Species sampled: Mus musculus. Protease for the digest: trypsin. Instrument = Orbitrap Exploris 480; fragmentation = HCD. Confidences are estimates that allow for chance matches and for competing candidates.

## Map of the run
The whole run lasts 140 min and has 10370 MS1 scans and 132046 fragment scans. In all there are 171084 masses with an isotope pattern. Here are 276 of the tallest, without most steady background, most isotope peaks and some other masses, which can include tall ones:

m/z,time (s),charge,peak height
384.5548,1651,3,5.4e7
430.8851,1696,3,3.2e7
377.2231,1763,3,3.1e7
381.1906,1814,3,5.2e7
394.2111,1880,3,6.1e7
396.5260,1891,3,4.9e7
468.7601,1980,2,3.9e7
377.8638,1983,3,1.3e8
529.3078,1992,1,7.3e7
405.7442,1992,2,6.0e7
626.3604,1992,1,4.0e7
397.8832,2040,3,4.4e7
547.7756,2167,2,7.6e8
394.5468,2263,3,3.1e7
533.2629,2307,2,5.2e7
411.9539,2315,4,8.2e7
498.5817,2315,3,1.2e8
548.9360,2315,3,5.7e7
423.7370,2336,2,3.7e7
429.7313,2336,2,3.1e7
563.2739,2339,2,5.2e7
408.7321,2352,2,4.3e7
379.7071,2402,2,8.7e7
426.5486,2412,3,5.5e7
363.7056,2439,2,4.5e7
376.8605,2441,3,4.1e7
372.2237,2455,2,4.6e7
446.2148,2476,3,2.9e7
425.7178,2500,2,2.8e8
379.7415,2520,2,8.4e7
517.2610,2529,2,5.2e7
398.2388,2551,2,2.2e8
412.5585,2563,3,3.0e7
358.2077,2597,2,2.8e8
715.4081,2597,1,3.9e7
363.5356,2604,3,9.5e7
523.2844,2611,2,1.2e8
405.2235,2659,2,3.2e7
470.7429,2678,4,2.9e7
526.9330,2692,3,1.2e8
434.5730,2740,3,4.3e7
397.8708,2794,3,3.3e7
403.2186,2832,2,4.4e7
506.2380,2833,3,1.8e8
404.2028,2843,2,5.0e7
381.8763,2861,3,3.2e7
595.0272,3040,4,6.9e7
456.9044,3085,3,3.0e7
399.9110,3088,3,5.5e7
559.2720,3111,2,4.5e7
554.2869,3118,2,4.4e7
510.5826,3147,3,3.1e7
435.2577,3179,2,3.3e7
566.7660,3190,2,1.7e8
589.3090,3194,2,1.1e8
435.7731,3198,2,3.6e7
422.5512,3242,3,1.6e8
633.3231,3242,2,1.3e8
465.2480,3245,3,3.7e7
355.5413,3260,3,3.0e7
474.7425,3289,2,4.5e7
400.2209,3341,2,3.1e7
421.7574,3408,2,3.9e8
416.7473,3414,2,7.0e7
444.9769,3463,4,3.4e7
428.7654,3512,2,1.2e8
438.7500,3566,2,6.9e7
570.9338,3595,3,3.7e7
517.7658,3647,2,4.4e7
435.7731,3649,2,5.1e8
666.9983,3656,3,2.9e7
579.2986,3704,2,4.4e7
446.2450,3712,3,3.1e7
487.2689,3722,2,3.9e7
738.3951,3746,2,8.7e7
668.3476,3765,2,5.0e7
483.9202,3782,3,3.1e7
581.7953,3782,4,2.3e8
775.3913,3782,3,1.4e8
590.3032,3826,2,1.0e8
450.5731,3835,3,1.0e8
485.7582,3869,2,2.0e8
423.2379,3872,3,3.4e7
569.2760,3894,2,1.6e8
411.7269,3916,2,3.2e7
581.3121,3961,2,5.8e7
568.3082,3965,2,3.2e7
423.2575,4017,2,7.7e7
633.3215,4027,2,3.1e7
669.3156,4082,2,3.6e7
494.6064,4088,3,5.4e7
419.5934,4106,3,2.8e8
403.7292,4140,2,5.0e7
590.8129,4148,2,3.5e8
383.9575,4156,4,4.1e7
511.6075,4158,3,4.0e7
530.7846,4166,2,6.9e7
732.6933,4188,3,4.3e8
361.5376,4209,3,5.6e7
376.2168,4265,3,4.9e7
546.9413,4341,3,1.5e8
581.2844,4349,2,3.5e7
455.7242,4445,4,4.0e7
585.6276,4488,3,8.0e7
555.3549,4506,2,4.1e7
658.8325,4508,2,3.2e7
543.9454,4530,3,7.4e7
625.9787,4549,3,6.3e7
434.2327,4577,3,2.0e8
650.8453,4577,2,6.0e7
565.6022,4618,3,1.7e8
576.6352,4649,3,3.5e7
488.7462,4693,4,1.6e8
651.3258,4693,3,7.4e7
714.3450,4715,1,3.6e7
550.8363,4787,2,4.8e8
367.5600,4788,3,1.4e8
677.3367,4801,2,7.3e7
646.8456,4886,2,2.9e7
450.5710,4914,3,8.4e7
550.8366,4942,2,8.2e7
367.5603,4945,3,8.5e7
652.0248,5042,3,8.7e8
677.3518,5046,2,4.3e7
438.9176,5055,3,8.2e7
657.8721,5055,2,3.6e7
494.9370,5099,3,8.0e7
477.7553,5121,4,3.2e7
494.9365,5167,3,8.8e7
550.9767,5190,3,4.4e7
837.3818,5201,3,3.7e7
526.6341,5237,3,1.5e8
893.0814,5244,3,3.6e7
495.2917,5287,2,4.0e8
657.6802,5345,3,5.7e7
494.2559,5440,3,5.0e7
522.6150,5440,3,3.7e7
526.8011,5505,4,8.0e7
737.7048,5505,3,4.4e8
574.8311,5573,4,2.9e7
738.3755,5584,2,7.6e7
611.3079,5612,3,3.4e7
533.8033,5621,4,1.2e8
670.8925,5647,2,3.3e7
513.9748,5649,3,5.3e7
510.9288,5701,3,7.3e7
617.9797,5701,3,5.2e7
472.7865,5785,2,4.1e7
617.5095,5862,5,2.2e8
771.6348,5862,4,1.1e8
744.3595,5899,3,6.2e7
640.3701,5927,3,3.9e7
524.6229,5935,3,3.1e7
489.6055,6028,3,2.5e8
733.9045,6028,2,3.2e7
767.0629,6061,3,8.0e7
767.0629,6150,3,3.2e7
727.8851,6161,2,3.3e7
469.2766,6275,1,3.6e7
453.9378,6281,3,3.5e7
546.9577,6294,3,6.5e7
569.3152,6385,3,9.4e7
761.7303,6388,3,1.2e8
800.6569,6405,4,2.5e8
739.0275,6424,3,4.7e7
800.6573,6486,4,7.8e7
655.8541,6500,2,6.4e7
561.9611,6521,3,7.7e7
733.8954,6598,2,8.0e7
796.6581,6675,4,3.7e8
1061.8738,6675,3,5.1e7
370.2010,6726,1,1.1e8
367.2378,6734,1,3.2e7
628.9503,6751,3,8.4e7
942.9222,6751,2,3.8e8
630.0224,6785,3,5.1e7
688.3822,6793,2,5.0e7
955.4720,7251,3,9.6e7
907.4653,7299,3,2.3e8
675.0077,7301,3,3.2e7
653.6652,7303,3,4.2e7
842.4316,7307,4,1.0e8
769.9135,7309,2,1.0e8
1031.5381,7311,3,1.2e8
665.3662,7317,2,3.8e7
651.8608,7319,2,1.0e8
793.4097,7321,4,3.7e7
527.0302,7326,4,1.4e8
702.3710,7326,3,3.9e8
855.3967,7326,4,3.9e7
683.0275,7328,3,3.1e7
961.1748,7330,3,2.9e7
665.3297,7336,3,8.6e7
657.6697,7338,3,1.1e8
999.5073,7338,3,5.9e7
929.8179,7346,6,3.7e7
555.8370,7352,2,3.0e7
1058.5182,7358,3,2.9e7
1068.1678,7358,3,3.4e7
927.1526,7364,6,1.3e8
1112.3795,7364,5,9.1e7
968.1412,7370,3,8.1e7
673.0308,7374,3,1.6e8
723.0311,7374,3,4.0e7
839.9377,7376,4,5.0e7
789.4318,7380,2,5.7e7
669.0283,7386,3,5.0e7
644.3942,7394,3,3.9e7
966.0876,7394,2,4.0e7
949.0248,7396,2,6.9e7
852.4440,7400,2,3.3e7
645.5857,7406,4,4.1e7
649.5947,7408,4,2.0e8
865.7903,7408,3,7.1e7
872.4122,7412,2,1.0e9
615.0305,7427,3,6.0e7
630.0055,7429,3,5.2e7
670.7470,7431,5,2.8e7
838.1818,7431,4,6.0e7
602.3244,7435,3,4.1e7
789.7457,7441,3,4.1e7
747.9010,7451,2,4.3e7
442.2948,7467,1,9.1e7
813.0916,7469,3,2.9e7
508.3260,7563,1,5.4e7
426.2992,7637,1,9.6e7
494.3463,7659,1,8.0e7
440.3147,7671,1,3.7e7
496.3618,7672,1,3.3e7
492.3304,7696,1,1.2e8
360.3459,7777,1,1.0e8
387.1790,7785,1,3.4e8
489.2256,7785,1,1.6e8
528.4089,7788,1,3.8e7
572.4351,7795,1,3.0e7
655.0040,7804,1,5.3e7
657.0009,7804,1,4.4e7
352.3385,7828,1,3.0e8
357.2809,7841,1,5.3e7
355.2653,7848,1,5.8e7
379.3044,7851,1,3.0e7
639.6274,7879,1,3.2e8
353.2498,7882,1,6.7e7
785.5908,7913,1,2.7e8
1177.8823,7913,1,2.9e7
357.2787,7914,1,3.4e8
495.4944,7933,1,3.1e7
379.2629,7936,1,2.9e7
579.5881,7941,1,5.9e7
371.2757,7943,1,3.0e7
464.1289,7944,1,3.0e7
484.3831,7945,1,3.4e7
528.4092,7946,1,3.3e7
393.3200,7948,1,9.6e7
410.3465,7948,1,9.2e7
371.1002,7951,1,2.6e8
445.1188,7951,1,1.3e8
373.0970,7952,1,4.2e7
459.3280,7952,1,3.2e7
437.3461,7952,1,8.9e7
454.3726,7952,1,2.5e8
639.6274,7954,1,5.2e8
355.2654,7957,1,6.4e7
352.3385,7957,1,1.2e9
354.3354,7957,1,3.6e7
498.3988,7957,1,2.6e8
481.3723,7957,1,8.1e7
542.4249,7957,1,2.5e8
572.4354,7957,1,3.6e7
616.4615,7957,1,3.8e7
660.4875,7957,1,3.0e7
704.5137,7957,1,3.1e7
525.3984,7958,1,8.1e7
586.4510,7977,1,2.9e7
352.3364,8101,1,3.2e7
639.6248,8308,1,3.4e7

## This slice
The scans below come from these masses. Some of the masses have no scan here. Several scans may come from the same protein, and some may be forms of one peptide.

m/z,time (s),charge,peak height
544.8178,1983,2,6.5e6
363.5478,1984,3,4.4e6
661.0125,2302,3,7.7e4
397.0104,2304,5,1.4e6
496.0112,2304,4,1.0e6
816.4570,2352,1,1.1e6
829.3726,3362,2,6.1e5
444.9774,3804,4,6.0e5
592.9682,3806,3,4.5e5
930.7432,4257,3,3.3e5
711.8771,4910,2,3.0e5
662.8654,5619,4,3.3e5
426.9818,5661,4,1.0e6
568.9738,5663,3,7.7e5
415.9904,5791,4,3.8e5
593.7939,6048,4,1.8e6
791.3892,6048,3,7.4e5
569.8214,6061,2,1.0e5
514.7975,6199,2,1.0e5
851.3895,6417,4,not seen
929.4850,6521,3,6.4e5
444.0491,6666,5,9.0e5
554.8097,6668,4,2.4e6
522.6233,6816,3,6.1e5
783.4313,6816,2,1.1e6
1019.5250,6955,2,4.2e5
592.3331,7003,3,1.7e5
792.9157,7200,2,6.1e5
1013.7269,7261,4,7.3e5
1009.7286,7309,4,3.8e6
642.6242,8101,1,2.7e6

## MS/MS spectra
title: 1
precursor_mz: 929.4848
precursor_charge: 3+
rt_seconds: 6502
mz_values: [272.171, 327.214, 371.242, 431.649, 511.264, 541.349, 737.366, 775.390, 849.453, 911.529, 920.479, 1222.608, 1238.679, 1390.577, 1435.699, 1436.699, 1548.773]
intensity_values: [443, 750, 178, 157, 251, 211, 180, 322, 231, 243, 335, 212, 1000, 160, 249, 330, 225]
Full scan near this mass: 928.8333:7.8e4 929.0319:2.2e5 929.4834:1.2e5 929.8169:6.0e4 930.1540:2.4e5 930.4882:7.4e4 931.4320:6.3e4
Rank 1: RAVPPNNSNAAEVDLPTEELQGLVPR
Posterior probability: 90%
Source protein: Coagulation factor XIII A chain (F13a1, Q8BH61)
Labelled peaks: {"272.171": "y_2", "371.242": "y_3", "541.349": "y_5", "911.529": "y_8", "1238.679": "y_11", "327.214": "b_3", "511.264": "b_10++", "1435.699": "b_14", "1548.773": "b_15", "1436.699": "b_14 iso1"}

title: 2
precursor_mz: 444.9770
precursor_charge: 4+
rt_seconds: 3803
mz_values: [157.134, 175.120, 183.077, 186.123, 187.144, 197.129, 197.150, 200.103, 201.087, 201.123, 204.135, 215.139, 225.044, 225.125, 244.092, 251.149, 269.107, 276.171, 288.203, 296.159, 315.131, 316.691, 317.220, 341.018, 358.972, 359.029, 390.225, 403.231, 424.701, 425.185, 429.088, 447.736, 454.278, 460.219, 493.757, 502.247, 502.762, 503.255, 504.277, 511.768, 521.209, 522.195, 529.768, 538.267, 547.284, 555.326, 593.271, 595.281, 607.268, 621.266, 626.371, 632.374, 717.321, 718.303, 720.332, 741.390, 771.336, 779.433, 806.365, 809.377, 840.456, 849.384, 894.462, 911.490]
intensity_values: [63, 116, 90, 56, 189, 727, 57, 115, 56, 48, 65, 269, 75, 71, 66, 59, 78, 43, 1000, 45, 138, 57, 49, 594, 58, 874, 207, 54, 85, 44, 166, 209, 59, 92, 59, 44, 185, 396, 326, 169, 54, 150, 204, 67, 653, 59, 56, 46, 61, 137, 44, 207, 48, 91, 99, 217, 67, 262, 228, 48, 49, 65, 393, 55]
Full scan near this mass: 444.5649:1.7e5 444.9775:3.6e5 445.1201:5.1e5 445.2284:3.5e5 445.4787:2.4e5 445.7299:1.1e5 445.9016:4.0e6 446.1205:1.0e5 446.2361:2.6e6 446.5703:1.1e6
Rank 1: QDGTHVVEAVDATHIGK
Posterior probability: 99%
Source protein: Coagulation factor XIII A chain (F13a1, Q8BH61)
Labelled peaks: {"204.135": "y_2", "317.220": "y_3", "454.278": "y_4", "555.326": "y_5", "626.371": "y_6", "741.390": "y_7", "840.456": "y_8", "911.490": "y_9", "244.092": "b_2", "186.123": "y_2-H2O", "894.462": "y_9-NH3", "447.736": "y_9-NH3++", "511.768": "y_10-H2O++", "521.209": "b_5-H2O", "522.195": "b_5-NH3", "621.266": "b_6-NH3", "720.332": "b_7-NH3", "849.384": "b_8-NH3", "424.701": "b_8-H2O++", "425.185": "b_8-NH3++", "460.219": "b_9-H2O++"}

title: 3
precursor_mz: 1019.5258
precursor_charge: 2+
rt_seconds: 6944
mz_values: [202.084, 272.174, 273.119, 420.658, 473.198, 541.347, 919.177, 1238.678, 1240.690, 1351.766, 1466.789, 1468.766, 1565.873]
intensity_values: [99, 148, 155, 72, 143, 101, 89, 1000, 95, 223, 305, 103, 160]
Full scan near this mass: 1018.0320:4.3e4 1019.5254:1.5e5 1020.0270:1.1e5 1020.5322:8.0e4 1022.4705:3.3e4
Relative to scan 1, this peptide measures about 748.40 Da lighter. Recurring here: scan 1's y_2, y_5 and y_11.
Rank 1: SNAAEVDLPTEELQGLVPR
Posterior probability: 90%
Source protein: Coagulation factor XIII A chain (F13a1, Q8BH61)
Labelled peaks: {"272.174": "y_2", "541.347": "y_5", "1238.678": "y_11", "1351.766": "y_12", "1466.789": "y_13", "1565.873": "y_14", "202.084": "b_2", "273.119": "b_3", "473.198": "b_5"}

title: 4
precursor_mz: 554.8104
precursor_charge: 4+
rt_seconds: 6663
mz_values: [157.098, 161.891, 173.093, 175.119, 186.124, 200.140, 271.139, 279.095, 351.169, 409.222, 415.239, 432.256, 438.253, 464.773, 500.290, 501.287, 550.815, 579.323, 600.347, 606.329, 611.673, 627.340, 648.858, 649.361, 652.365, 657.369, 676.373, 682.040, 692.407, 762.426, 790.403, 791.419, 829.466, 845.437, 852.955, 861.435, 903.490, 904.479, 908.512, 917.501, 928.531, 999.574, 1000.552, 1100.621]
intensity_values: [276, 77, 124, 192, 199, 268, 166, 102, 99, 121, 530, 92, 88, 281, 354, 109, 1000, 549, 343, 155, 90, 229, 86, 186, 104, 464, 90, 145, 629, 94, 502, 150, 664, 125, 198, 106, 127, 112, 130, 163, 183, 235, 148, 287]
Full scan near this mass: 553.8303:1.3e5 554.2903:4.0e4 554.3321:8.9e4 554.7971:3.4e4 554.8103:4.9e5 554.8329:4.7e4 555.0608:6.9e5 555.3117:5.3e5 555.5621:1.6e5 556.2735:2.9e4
Rank 1: GVNLKDYLNVTAVHLFKER
Posterior probability: 99%
Source protein: Coagulation factor XIII A chain (F13a1, Q8BH61)
Labelled peaks: {"175.119": "y_1", "432.256": "y_3", "579.323": "y_4", "692.407": "y_5", "829.466": "y_6", "415.239": "y_6++", "928.531": "y_7", "464.773": "y_7++", "999.574": "y_8", "500.290": "y_8++", "1100.621": "y_9", "550.815": "y_9++", "600.347": "y_10++", "657.369": "y_11++", "852.955": "y_14++", "611.673": "y_15+++", "649.361": "y_16+++", "157.098": "b_2", "271.139": "b_3", "627.340": "b_6", "790.403": "b_7", "903.490": "b_8", "648.858": "y_11-NH3++", "173.093": "internal TA", "279.095": "internal DY", "409.222": "internal TAVH"}

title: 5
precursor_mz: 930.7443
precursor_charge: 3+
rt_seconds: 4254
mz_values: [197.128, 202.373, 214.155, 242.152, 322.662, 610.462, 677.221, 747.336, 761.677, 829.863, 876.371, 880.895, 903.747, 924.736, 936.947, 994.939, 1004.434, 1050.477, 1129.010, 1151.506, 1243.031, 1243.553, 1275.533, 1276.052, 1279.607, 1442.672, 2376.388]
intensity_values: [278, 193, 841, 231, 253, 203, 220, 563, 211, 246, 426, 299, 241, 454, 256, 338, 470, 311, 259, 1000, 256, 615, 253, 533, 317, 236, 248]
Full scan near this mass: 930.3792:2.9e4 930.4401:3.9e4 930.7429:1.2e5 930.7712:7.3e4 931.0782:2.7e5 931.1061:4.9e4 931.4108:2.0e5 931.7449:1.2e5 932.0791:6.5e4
Rank 1: QIGGDGM[+15.9949]QDITDTYKFQEGQEEER
Posterior probability: 90%
Source protein: Coagulation factor XIII A chain (F13a1, Q8BH61)
Labelled peaks: {"747.336": "y_6", "876.371": "y_7", "1004.434": "y_8", "1151.506": "y_9", "1279.607": "y_10", "1442.672": "y_11", "829.863": "y_13++", "936.947": "y_15++", "242.152": "b_2", "214.155": "a_2", "924.736": "precursor-H2O+++"}

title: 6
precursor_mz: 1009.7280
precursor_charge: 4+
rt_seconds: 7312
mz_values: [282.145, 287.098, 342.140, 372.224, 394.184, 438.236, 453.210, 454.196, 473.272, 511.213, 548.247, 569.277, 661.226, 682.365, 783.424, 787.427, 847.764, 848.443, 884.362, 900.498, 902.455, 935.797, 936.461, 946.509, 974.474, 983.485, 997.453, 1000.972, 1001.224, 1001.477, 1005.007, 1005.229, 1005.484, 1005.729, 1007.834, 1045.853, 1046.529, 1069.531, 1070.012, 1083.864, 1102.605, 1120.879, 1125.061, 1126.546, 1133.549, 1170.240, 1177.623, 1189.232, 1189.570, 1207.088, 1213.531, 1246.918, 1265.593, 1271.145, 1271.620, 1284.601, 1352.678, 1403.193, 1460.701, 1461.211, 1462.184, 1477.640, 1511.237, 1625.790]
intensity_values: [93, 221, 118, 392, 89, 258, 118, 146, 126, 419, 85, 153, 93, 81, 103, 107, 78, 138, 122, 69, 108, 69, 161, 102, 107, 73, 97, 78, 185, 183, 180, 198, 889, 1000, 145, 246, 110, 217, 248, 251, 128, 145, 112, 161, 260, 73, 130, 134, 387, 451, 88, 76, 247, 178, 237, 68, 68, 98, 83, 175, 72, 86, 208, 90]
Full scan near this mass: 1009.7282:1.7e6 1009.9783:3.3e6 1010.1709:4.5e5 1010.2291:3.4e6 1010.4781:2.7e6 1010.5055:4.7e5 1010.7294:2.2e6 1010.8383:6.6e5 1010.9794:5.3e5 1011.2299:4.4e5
Rank 1: QIGGDGMQDITDTYKFQEGQEEERLALETALMYGAK
Posterior probability: 99%
Source protein: Coagulation factor XIII A chain (F13a1, Q8BH61)
Labelled peaks: {"438.236": "y_4", "569.277": "y_5", "682.365": "y_6", "983.485": "y_9", "783.424": "y_14++", "1005.007": "y_18++", "1069.531": "y_19++", "1133.549": "y_20++", "1207.088": "y_21++", "1271.145": "y_22++", "847.764": "y_22+++", "1352.678": "y_23++", "1403.193": "y_24++", "935.797": "y_24+++", "1460.701": "y_25++", "1511.237": "y_26++", "1007.834": "y_26+++", "1083.864": "y_28+++", "1126.546": "y_29+++", "1170.240": "y_30+++", "1189.232": "y_31+++", "1265.593": "y_34+++", "1125.061": "y_20-NH3++", "282.145": "b_3-NH3", "453.210": "b_5-H2O", "454.196": "b_5-NH3", "511.213": "b_6-NH3", "884.362": "b_9-H2O", "997.453": "b_10-H2O", "1213.531": "b_12-H2O", "1477.640": "b_14-H2O", "1462.184": "b_26-NH3++", "1005.229": "precursor-H2O++++", "1005.484": "precursor-NH3++++", "287.098": "internal GGDG", "1005.729": "precursor-NH3++++ iso1", "1189.570": "y_31+++ iso1", "1461.211": "y_25++ iso1"}

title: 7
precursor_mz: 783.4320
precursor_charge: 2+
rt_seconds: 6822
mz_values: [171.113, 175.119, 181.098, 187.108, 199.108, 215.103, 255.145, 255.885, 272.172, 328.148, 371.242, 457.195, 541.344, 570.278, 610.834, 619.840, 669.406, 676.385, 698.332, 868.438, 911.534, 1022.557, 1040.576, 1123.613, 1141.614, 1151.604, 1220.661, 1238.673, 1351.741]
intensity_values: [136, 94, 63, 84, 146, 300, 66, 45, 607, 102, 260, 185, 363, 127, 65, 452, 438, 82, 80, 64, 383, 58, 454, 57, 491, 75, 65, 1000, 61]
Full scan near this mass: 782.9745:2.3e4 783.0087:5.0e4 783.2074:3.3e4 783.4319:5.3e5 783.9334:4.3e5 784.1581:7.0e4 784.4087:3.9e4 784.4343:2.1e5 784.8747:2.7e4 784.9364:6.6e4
Against scan 3, the neutral mass is about 472.19 Da lighter. Shared peaks include scan 3's y_2, y_5 and y_11.
Rank 1: VDLPTEELQGLVPR
Posterior probability: 99%
Source protein: Coagulation factor XIII A chain (F13a1, Q8BH61)
Labelled peaks: {"175.119": "y_1", "272.172": "y_2", "371.242": "y_3", "541.344": "y_5", "669.406": "y_6", "911.534": "y_8", "1040.576": "y_9", "1141.614": "y_10", "1238.673": "y_11", "619.840": "y_11++", "676.385": "y_12++", "215.103": "b_2", "255.145": "y_2-NH3", "1022.557": "y_9-H2O", "1123.613": "y_10-H2O", "1220.661": "y_11-H2O", "610.834": "y_11-H2O++", "187.108": "a_2", "171.113": "internal GL", "181.098": "internal PT-H2O", "199.108": "internal PT", "328.148": "internal PTE", "457.195": "internal PTEE", "570.278": "internal PTEEL", "698.332": "internal PTEELQ"}

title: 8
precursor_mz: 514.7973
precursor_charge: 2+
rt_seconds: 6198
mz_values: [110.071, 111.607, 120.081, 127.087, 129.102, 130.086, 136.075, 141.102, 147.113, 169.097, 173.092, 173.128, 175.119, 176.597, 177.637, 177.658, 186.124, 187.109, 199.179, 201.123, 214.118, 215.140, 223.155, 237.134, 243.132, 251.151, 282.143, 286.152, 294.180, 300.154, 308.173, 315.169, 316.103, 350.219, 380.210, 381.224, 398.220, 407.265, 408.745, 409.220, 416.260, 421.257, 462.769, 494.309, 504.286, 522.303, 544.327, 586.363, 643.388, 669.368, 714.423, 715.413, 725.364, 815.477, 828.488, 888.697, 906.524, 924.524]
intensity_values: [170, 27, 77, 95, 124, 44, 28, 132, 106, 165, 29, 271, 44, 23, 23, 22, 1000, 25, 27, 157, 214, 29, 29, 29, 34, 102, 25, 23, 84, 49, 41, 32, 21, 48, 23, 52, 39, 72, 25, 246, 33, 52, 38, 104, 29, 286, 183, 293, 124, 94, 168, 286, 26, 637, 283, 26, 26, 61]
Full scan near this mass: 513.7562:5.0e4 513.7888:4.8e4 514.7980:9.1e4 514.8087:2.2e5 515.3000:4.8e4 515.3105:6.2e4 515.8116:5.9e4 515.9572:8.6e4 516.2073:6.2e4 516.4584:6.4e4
Rank 1: NVTAVHLFK
Posterior probability: 99%
Source protein: Coagulation factor XIII A chain (F13a1, Q8BH61)
Labelled peaks: {"147.113": "y_1", "294.180": "y_2", "407.265": "y_3", "544.327": "y_4", "643.388": "y_5", "714.423": "y_6", "815.477": "y_7", "214.118": "b_2", "315.169": "b_3", "129.102": "y_1-H2O", "130.086": "y_1-NH3", "186.124": "a_2", "173.092": "internal TA", "173.128": "internal VT-CO", "201.123": "internal VT", "223.155": "internal HL-CO", "237.134": "internal VH", "251.151": "internal HL", "308.173": "internal AVH", "350.219": "internal VHL", "398.220": "internal HLF", "409.220": "internal TAVH", "421.257": "internal AVHL", "110.071": "imm H", "120.081": "imm F"}

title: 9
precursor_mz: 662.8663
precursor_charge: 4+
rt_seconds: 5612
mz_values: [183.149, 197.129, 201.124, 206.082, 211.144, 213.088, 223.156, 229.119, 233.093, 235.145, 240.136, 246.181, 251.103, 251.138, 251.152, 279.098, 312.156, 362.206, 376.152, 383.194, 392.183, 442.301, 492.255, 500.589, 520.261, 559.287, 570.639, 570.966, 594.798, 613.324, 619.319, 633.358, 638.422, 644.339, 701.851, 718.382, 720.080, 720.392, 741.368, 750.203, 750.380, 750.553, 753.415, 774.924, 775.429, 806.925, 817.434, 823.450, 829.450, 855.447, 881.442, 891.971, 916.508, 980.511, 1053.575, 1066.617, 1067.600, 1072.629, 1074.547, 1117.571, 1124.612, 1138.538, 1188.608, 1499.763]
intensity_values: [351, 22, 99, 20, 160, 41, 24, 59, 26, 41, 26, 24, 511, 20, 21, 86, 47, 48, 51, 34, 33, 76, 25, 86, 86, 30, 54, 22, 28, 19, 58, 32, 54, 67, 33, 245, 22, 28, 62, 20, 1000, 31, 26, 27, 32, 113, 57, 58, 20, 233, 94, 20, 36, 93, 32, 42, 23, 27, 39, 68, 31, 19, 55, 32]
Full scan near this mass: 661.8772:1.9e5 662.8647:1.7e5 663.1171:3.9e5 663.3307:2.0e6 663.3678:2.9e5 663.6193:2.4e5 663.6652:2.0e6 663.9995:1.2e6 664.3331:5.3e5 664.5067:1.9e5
Rank 1: VEYVIGRYPQENKGTYIPVPVVK
Posterior probability: 90%
Source protein: Coagulation factor XIII A chain (F13a1, Q8BH61)
Labelled peaks: {"246.181": "y_2", "442.301": "y_4", "638.422": "y_6", "1072.629": "y_10", "916.508": "y_16++", "720.080": "y_19+++", "229.119": "b_2", "392.183": "b_3", "980.511": "b_8", "817.434": "b_14++", "1188.608": "b_10-NH3", "594.798": "b_10-NH3++", "201.124": "a_2"}
Likely also present: DYPLPDVAHVTM[+15.9949]LSASQK (3+, m/z 663.33): b_2 279.098, y_3 362.206, b_3 376.152, y_6 633.358, y_8 881.442, y_10 1117.571, y_14 1499.763

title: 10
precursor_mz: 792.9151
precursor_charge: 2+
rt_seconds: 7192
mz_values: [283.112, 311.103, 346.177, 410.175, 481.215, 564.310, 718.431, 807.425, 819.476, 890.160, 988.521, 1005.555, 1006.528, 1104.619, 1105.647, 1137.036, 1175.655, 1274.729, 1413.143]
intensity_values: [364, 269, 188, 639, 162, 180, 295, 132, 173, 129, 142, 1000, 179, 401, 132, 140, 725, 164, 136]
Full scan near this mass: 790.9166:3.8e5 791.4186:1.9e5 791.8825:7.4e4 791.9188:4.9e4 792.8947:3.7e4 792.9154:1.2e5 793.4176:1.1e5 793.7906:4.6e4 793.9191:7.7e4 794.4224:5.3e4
Rank 1: M[+15.9949]YVAVWTPYGILR
Posterior probability: 99%
Source protein: Coagulation factor XIII A chain (F13a1, Q8BH61)
Labelled peaks: {"718.431": "y_6", "819.476": "y_7", "1005.555": "y_8", "1104.619": "y_9", "1175.655": "y_10", "1274.729": "y_11", "311.103": "b_2", "410.175": "b_3", "481.215": "b_4", "988.521": "y_8-NH3", "346.177": "b_3-CH4SO", "283.112": "a_2"}

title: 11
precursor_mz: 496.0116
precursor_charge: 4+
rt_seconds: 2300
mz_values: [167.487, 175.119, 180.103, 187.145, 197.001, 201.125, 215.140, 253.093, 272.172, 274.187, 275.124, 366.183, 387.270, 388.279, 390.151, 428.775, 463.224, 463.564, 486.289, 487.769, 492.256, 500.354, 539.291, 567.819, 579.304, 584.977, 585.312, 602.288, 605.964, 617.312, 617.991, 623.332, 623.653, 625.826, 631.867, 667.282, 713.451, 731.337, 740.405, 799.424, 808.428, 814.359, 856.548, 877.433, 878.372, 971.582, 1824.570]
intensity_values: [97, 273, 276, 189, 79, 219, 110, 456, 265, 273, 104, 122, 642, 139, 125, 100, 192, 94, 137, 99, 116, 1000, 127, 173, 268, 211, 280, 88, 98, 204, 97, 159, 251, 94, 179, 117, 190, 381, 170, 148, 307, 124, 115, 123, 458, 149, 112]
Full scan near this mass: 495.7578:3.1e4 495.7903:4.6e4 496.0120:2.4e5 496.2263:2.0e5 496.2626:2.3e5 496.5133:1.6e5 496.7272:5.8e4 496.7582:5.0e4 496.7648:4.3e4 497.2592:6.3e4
Rank 1: IDHHTDKYDNNKLIVR
Posterior probability: 99%
Source protein: Coagulation factor XIII A chain (F13a1, Q8BH61)
Labelled peaks: {"175.119": "y_1", "274.187": "y_2", "387.270": "y_3", "500.354": "y_4", "856.548": "y_7", "428.775": "y_7++", "971.582": "y_8", "486.289": "y_8++", "567.819": "y_9++", "631.867": "y_10++", "808.428": "y_13++", "539.291": "y_13+++", "584.977": "y_14+++", "366.183": "b_3", "799.424": "y_13-H2O++", "201.125": "a_2", "253.093": "internal DH", "275.124": "internal HH", "390.151": "internal DHH", "585.312": "y_14+++ iso1"}

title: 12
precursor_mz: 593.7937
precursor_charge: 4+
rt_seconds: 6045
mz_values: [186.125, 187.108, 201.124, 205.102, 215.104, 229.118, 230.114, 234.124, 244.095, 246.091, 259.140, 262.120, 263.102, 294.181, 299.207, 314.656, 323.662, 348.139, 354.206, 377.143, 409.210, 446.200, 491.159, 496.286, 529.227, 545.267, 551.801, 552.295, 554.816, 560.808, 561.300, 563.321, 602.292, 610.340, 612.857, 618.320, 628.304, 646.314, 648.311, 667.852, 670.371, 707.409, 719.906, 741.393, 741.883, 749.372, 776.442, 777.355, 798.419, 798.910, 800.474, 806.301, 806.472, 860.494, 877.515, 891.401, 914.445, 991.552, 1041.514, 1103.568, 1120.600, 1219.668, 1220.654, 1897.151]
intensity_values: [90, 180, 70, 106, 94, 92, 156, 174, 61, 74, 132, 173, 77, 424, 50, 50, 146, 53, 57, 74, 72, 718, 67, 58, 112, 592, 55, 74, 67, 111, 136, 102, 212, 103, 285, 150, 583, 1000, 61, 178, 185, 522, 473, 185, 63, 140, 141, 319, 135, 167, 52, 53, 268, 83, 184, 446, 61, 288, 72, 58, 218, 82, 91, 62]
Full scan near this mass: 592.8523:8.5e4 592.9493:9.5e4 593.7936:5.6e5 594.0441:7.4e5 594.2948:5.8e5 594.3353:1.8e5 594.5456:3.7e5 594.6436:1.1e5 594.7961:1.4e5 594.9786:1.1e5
Rank 1: SRSDVTMNFDVENAVLGKDFK
Posterior probability: 99%
Source protein: Coagulation factor XIII A chain (F13a1, Q8BH61)
Labelled peaks: {"294.181": "y_2", "409.210": "y_3", "707.409": "y_6", "354.206": "y_6++", "806.472": "y_7", "877.515": "y_8", "991.552": "y_9", "496.286": "y_9++", "1120.600": "y_10", "560.808": "y_10++", "1219.668": "y_11", "610.340": "y_11++", "667.852": "y_12++", "741.393": "y_13++", "798.419": "y_14++", "914.445": "y_16++", "446.200": "b_4", "545.267": "b_5", "646.314": "b_6", "323.662": "b_6++", "777.355": "b_7", "891.401": "b_8", "860.494": "y_8-NH3", "1103.568": "y_10-NH3", "551.801": "y_10-H2O++", "552.295": "y_10-NH3++", "628.304": "b_6-H2O", "314.656": "b_6-H2O++", "618.320": "a_6", "186.125": "internal GK", "187.108": "internal DV-CO", "201.124": "internal VT", "215.104": "internal DV", "229.118": "internal VE", "234.124": "internal NF-CO", "244.095": "internal EN", "246.091": "internal MN", "262.120": "internal NF", "263.102": "internal FD", "299.207": "internal LGK", "377.143": "internal NFD"}

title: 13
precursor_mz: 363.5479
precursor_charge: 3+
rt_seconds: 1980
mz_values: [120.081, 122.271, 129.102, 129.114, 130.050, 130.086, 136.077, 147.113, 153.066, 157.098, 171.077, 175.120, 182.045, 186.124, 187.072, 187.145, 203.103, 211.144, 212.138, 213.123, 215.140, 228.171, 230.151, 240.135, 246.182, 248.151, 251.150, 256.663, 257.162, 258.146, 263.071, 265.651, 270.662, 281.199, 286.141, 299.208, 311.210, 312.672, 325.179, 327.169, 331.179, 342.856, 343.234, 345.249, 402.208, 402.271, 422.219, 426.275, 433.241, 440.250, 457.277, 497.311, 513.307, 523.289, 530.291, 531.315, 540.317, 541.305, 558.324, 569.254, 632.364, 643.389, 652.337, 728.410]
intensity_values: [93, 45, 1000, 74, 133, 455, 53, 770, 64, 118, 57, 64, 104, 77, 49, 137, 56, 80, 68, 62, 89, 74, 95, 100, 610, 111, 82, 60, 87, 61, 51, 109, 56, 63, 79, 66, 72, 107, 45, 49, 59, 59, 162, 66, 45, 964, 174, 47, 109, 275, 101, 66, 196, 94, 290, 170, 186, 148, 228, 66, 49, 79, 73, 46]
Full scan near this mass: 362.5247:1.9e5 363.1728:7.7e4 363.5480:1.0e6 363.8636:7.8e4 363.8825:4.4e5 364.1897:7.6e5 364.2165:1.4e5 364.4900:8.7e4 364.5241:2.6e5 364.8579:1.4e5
Rank 1: KTLNTEGVVK
Posterior probability: 99%
Source protein: Coagulation factor XIII A chain (F13a1, Q8BH61)
Labelled peaks: {"147.113": "y_1", "246.182": "y_2", "345.249": "y_3", "402.271": "y_4", "531.315": "y_5", "632.364": "y_6", "230.151": "b_2", "343.234": "b_3", "457.277": "b_4", "558.324": "b_5", "129.102": "y_1-H2O", "130.086": "y_1-NH3", "228.171": "y_2-H2O", "513.307": "y_5-H2O", "212.138": "b_2-H2O", "213.123": "b_2-NH3", "440.250": "b_4-NH3", "540.317": "b_5-H2O", "541.305": "b_5-NH3", "270.662": "b_5-H2O++", "157.098": "internal GV", "187.072": "internal EG", "187.145": "internal TL-CO", "215.140": "internal TL", "286.141": "internal EGV"}

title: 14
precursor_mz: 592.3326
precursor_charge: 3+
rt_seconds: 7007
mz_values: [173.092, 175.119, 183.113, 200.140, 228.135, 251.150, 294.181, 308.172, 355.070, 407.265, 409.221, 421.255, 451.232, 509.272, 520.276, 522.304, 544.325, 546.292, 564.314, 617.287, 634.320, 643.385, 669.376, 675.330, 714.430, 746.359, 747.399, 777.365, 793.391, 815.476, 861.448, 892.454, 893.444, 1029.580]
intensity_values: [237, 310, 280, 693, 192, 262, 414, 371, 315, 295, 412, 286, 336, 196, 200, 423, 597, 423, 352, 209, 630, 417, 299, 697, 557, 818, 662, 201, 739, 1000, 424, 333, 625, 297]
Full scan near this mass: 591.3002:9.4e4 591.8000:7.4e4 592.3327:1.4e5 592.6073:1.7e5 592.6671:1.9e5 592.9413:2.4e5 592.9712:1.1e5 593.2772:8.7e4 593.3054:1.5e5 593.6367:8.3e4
Compared with scan 8, the neutral mass is about 746.40 Da heavier. Shared peaks include scan 8's y_2, y_3, y_4, y_5, y_6 and y_7.
Rank 1: NLKDYLNVTAVHLFK
Posterior probability: 99%
Source protein: Coagulation factor XIII A chain (F13a1, Q8BH61)
Labelled peaks: {"294.181": "y_2", "407.265": "y_3", "544.325": "y_4", "643.385": "y_5", "714.430": "y_6", "815.476": "y_7", "228.135": "b_2", "634.320": "b_5", "747.399": "b_6", "861.448": "b_7", "617.287": "b_5-NH3", "200.140": "a_2", "173.092": "internal TA", "251.150": "internal HL", "308.172": "internal AVH", "409.221": "internal TAVH", "421.255": "internal AVHL", "520.276": "internal LKDY"}

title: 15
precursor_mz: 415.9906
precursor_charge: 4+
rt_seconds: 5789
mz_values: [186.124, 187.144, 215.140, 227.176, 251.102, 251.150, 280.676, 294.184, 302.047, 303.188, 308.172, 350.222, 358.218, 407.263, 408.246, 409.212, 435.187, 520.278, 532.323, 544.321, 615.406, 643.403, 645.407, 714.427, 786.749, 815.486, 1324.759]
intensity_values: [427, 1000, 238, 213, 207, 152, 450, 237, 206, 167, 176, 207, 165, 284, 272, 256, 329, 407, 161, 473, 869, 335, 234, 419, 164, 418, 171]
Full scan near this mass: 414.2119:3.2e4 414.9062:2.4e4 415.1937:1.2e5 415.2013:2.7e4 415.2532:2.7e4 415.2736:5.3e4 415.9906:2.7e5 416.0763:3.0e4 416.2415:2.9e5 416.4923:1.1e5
Relative to scan 14, the neutral mass is about 114.04 Da lighter. Recurring here: that scan's y_2, y_3, y_4, y_6 and y_7. Shifted by that mass: scan 14's b_5 to 520.278 (b_4 here).
Rank 1: LKDYLNVTAVHLFK
Posterior probability: 99%
Source protein: Coagulation factor XIII A chain (F13a1, Q8BH61)
Labelled peaks: {"294.184": "y_2", "407.263": "y_3", "544.321": "y_4", "643.403": "y_5", "215.140": "y_5+++", "714.427": "y_6", "815.486": "y_7", "408.246": "y_7++", "520.278": "b_4", "308.172": "internal AVH", "350.222": "internal VHL"}

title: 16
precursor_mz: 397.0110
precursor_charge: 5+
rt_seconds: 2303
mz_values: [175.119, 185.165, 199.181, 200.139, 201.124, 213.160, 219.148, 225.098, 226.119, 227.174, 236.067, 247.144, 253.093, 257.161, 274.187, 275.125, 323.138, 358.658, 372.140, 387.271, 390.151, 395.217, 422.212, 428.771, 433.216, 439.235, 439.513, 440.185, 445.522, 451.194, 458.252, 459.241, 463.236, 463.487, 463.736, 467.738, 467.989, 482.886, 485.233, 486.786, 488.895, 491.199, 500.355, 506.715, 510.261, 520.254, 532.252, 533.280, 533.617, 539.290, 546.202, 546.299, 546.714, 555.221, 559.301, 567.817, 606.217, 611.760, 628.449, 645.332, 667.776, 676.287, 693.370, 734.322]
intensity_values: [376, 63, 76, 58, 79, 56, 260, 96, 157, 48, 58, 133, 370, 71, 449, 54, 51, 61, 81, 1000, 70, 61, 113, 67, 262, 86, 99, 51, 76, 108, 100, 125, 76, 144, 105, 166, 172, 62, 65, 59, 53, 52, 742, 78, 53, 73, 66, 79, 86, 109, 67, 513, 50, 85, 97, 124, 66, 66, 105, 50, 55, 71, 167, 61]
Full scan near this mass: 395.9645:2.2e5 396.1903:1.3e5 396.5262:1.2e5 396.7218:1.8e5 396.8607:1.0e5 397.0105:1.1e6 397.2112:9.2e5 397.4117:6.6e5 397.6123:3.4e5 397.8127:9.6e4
Same neutral mass as scan 11, in a different charge state and at about the same time. Recurring here: scan 11's y_1, y_2, y_3, y_4, y_7++, y_9++ and y_13+++.
Rank 1: IDHHTDKYDNNKLIVR
Posterior probability: 99%
Source protein: Coagulation factor XIII A chain (F13a1, Q8BH61)
Labelled peaks: {"175.119": "y_1", "274.187": "y_2", "387.271": "y_3", "500.355": "y_4", "628.449": "y_5", "428.771": "y_7++", "567.817": "y_9++", "539.290": "y_13+++", "257.161": "y_2-NH3", "559.301": "y_9-NH3++", "611.760": "b_10-NH3++", "201.124": "a_2", "390.151": "internal DHH", "491.199": "internal DHHT"}

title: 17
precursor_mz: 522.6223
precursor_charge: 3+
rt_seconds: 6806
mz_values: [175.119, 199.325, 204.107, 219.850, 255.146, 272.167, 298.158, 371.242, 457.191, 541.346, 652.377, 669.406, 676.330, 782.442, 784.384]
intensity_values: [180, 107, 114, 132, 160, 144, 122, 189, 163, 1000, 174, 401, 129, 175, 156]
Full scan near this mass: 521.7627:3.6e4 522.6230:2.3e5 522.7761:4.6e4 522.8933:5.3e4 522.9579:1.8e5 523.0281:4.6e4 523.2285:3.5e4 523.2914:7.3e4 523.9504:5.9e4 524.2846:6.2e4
The same neutral mass as scan 7, in a different charge state and at about the same time. The peaks in common include scan 7's y_1, y_2, y_3, y_5 and y_6.
Rank 1: VDLPTEELQGLVPR
Posterior probability: 90%
Source protein: Coagulation factor XIII A chain (F13a1, Q8BH61)
Labelled peaks: {"175.119": "y_1", "272.167": "y_2", "371.242": "y_3", "541.346": "y_5", "669.406": "y_6", "784.384": "b_7", "255.146": "y_2-NH3", "652.377": "y_6-NH3", "457.191": "internal PTEE"}

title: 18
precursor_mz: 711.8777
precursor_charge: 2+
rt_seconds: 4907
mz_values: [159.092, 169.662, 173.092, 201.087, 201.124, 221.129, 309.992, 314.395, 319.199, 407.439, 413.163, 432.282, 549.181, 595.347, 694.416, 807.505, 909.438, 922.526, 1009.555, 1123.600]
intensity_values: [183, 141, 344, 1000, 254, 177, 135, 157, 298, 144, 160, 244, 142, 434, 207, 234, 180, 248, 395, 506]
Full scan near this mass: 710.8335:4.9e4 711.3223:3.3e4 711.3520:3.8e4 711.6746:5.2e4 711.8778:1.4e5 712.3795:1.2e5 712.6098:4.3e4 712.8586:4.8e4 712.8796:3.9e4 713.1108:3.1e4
Rank 1: AEVNSDLVYITAK
Posterior probability: 99%
Source protein: Coagulation factor XIII A chain (F13a1, Q8BH61)
Labelled peaks: {"319.199": "y_3", "432.282": "y_4", "595.347": "y_5", "694.416": "y_6", "807.505": "y_7", "922.526": "y_8", "1009.555": "y_9", "1123.600": "y_10", "201.087": "b_2", "201.124": "y_2-NH3", "173.092": "a_2"}

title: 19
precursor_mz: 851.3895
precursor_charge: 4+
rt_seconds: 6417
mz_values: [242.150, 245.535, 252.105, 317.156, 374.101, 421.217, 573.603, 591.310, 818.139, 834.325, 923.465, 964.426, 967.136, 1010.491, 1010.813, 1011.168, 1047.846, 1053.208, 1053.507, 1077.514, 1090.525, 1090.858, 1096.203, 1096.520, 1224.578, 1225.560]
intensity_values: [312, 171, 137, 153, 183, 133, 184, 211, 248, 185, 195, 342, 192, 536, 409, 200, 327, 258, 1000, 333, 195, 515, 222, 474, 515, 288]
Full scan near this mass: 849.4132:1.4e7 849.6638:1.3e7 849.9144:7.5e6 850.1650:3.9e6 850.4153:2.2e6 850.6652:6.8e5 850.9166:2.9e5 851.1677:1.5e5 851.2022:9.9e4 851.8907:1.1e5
Rank 1: VITNYFSAHDNDANLQM[+15.9949]DIFLEEDGNVSSK
Posterior probability: 60%
Not ruled out: none of these (40%)
Source protein: Coagulation factor XIII A chain (F13a1, Q8BH61), if the peptide is right
Labelled peaks: {"964.426": "y_9", "1077.514": "y_10", "1224.578": "y_11", "591.310": "b_5"}

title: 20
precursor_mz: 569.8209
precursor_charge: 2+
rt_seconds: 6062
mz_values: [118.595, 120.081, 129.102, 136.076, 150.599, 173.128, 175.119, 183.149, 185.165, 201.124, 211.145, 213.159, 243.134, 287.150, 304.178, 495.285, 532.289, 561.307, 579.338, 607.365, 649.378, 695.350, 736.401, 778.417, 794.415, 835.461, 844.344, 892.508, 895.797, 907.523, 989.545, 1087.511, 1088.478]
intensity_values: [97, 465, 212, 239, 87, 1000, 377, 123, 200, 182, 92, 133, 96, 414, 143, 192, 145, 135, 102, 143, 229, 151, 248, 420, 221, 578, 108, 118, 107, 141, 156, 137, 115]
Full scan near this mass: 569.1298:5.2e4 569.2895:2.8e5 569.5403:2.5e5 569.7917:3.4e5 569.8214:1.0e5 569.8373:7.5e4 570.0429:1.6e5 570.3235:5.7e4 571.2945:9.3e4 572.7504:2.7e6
Rank 1: FRVEYVIGR
Posterior probability: 99%
Source protein: Coagulation factor XIII A chain (F13a1, Q8BH61)
Labelled peaks: {"175.119": "y_1", "607.365": "y_5", "736.401": "y_6", "835.461": "y_7", "304.178": "b_2", "532.289": "b_4", "695.350": "b_5", "794.415": "b_6", "287.150": "b_2-NH3", "561.307": "precursor-NH3++", "185.165": "internal VI-CO", "213.159": "internal VI", "120.081": "imm F", "136.076": "imm Y"}

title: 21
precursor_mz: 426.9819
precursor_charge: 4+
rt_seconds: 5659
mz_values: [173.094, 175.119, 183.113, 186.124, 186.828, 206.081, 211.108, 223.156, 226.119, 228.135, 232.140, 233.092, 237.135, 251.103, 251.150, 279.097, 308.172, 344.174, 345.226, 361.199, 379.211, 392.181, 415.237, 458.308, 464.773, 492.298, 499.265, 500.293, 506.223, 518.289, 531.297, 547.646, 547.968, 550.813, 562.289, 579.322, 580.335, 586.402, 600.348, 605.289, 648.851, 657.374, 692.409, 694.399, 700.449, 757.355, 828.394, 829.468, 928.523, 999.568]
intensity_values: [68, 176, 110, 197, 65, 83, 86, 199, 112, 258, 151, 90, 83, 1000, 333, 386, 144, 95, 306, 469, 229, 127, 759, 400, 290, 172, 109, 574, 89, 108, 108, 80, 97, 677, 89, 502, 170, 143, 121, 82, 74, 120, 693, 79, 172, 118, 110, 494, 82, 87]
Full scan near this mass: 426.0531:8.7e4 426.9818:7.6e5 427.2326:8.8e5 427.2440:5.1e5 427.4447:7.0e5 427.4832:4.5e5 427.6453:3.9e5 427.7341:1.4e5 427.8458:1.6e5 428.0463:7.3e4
Relative to scan 4, this peptide measures about 511.31 Da lighter. Recurring here: that scan's y_6++, y_7, y_7++, y_8, y_8++, y_9++, y_10++ and y_11++. Shifted by that mass: scan 4's b_7 to 279.097 (b_2 here), b_8 to 392.181 (b_3 here).
Rank 1: DYLNVTAVHLFKER
Posterior probability: 99%
Source protein: Coagulation factor XIII A chain (F13a1, Q8BH61)
Labelled peaks: {"175.119": "y_1", "579.322": "y_4", "692.409": "y_5", "829.468": "y_6", "415.237": "y_6++", "928.523": "y_7", "464.773": "y_7++", "999.568": "y_8", "500.293": "y_8++", "550.813": "y_9++", "600.348": "y_10++", "657.374": "y_11++", "279.097": "b_2", "392.181": "b_3", "506.223": "b_4", "605.289": "b_5", "648.851": "y_11-NH3++", "251.103": "a_2", "228.135": "internal LN", "237.135": "internal VH", "308.172": "internal AVH"}
Likely also present: HLQLAIRNDEELNKLLGR (5+, m/z 427.24): y_2 232.140, b_2 251.150, y_3 345.226, b_3 379.211, y_4 458.308, y_5 586.402, y_6 700.449

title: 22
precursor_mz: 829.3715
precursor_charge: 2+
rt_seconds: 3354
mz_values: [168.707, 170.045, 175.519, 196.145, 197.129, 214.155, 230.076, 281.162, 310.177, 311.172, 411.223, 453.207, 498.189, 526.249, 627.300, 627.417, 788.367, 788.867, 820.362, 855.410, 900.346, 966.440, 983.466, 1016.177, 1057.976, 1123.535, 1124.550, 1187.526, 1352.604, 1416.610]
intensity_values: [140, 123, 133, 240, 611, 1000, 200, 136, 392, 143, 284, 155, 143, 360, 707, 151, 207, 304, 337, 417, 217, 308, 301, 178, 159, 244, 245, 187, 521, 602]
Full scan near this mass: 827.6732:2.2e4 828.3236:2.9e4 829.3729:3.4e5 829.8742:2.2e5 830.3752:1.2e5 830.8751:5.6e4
Rank 1: QIGGDGM[+15.9949]QDITDTYK
Posterior probability: 99%
Source protein: Coagulation factor XIII A chain (F13a1, Q8BH61)
Labelled peaks: {"310.177": "y_2", "411.223": "y_3", "526.249": "y_4", "627.300": "y_5", "855.410": "y_7", "983.466": "y_8", "1187.526": "y_10", "1416.610": "y_13", "966.440": "y_8-NH3", "1352.604": "y_13-CH4SO", "281.162": "b_3-H2O", "453.207": "b_5-H2O", "900.346": "b_9-H2O", "214.155": "a_2", "820.362": "precursor-H2O++", "230.076": "internal GGD"}

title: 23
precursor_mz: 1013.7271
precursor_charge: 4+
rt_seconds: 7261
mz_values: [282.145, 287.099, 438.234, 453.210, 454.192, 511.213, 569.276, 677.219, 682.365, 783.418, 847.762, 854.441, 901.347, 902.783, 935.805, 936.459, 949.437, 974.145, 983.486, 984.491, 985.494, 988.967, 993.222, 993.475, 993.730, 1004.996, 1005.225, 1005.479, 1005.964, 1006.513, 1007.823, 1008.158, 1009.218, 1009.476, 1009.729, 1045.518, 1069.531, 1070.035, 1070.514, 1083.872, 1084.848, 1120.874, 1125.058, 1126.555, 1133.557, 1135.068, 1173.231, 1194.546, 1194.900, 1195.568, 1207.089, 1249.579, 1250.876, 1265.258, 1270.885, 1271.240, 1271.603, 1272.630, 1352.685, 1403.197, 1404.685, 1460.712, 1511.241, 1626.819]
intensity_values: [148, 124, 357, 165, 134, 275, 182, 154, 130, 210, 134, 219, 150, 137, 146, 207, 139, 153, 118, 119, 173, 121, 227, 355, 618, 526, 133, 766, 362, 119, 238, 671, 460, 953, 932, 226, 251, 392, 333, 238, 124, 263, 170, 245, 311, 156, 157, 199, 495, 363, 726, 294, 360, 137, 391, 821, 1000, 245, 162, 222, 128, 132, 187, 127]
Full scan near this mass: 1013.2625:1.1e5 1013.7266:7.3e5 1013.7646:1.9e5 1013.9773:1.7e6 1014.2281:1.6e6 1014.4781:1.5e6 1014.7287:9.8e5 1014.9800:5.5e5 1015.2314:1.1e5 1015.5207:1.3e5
Against scan 6, the neutral mass is about 16.00 Da heavier. Recurring here: scan 6's y_23++, y_24++, y_24+++, y_25++, y_26++, y_26+++, y_28+++ and y_29+++. Moved by the same mass, divided by the ion's charge: that scan's y_31+++ to 1194.546.
Rank 1: QIGGDGM[+15.9949]QDITDTYKFQEGQEEERLALETALMYGAK
Posterior probability: 99%
Source protein: Coagulation factor XIII A chain (F13a1, Q8BH61)
Labelled peaks: {"438.234": "y_4", "569.276": "y_5", "682.365": "y_6", "854.441": "y_8", "983.486": "y_9", "783.418": "y_14++", "1004.996": "y_18++", "1069.531": "y_19++", "1133.557": "y_20++", "1207.089": "y_21++", "847.762": "y_22+++", "1352.685": "y_23++", "1403.197": "y_24++", "935.805": "y_24+++", "1460.712": "y_25++", "974.145": "y_25+++", "1511.241": "y_26++", "1007.823": "y_26+++", "1045.518": "y_27+++", "1083.872": "y_28+++", "1126.555": "y_29+++", "1194.546": "y_31+++", "1125.058": "y_20-NH3++", "282.145": "b_3-NH3", "453.210": "b_5-H2O", "454.192": "b_5-NH3", "511.213": "b_6-NH3", "901.347": "b_9-NH3", "1009.218": "precursor-H2O++++", "1009.476": "precursor-NH3++++", "287.099": "internal GGDG", "984.491": "y_9 iso1", "1008.158": "y_26+++ iso1", "1009.729": "precursor-NH3++++ iso1", "1070.035": "y_19++ iso1"}

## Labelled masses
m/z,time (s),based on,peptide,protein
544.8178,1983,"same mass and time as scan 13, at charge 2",KTLNTEGVVK,F13a1
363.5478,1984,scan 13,KTLNTEGVVK,F13a1
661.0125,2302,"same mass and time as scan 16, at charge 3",IDHHTDKYDNNKLIVR,F13a1
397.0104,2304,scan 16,IDHHTDKYDNNKLIVR,F13a1
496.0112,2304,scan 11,IDHHTDKYDNNKLIVR,F13a1
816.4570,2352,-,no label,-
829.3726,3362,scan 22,QIGGDGM[+15.9949]QDITDTYK,F13a1
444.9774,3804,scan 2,QDGTHVVEAVDATHIGK,F13a1
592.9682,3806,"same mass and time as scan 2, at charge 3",QDGTHVVEAVDATHIGK,F13a1
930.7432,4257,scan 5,QIGGDGM[+15.9949]QDITDTYKFQEGQEEER,F13a1
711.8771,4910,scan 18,AEVNSDLVYITAK,F13a1
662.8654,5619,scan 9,VEYVIGRYPQENKGTYIPVPVVK,F13a1
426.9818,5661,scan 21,DYLNVTAVHLFKER,F13a1
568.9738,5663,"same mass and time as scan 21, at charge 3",DYLNVTAVHLFKER,F13a1
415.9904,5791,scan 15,LKDYLNVTAVHLFK,F13a1
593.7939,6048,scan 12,SRSDVTMNFDVENAVLGKDFK,F13a1
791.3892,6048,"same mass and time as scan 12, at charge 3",SRSDVTMNFDVENAVLGKDFK,F13a1
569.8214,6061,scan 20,FRVEYVIGR,F13a1
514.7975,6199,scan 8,NVTAVHLFK,F13a1
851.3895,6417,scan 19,VITNYFSAHDNDANLQM[+15.9949]DIFLEEDGNVSSK (uncertain),"F13a1, if the peptide is right"
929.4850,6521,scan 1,RAVPPNNSNAAEVDLPTEELQGLVPR,F13a1
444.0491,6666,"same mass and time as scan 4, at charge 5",GVNLKDYLNVTAVHLFKER,F13a1
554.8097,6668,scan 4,GVNLKDYLNVTAVHLFKER,F13a1
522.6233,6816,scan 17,VDLPTEELQGLVPR,F13a1
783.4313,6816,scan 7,VDLPTEELQGLVPR,F13a1
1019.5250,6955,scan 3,SNAAEVDLPTEELQGLVPR,F13a1
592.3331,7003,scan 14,NLKDYLNVTAVHLFK,F13a1
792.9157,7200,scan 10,M[+15.9949]YVAVWTPYGILR,F13a1
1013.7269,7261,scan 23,QIGGDGM[+15.9949]QDITDTYKFQEGQEEERLALETALMYGAK,F13a1
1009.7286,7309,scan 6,QIGGDGMQDITDTYKFQEGQEEERLALETALMYGAK,F13a1
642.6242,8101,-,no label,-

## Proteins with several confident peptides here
- Scans 1, 2, 3, 4, 5, 6, 7, 8, 9, 10, 11, 12, 13, 14, 15, 16, 17, 18, 20, 21, 22 and 23: 19 peptides of Coagulation factor XIII A chain (F13a1, Q8BH61). These scans cover residues 13-57, 63-78, 100-124, 160-172, 434-463 and 469-535 of its 732 residues. Scan 19 may belong here too.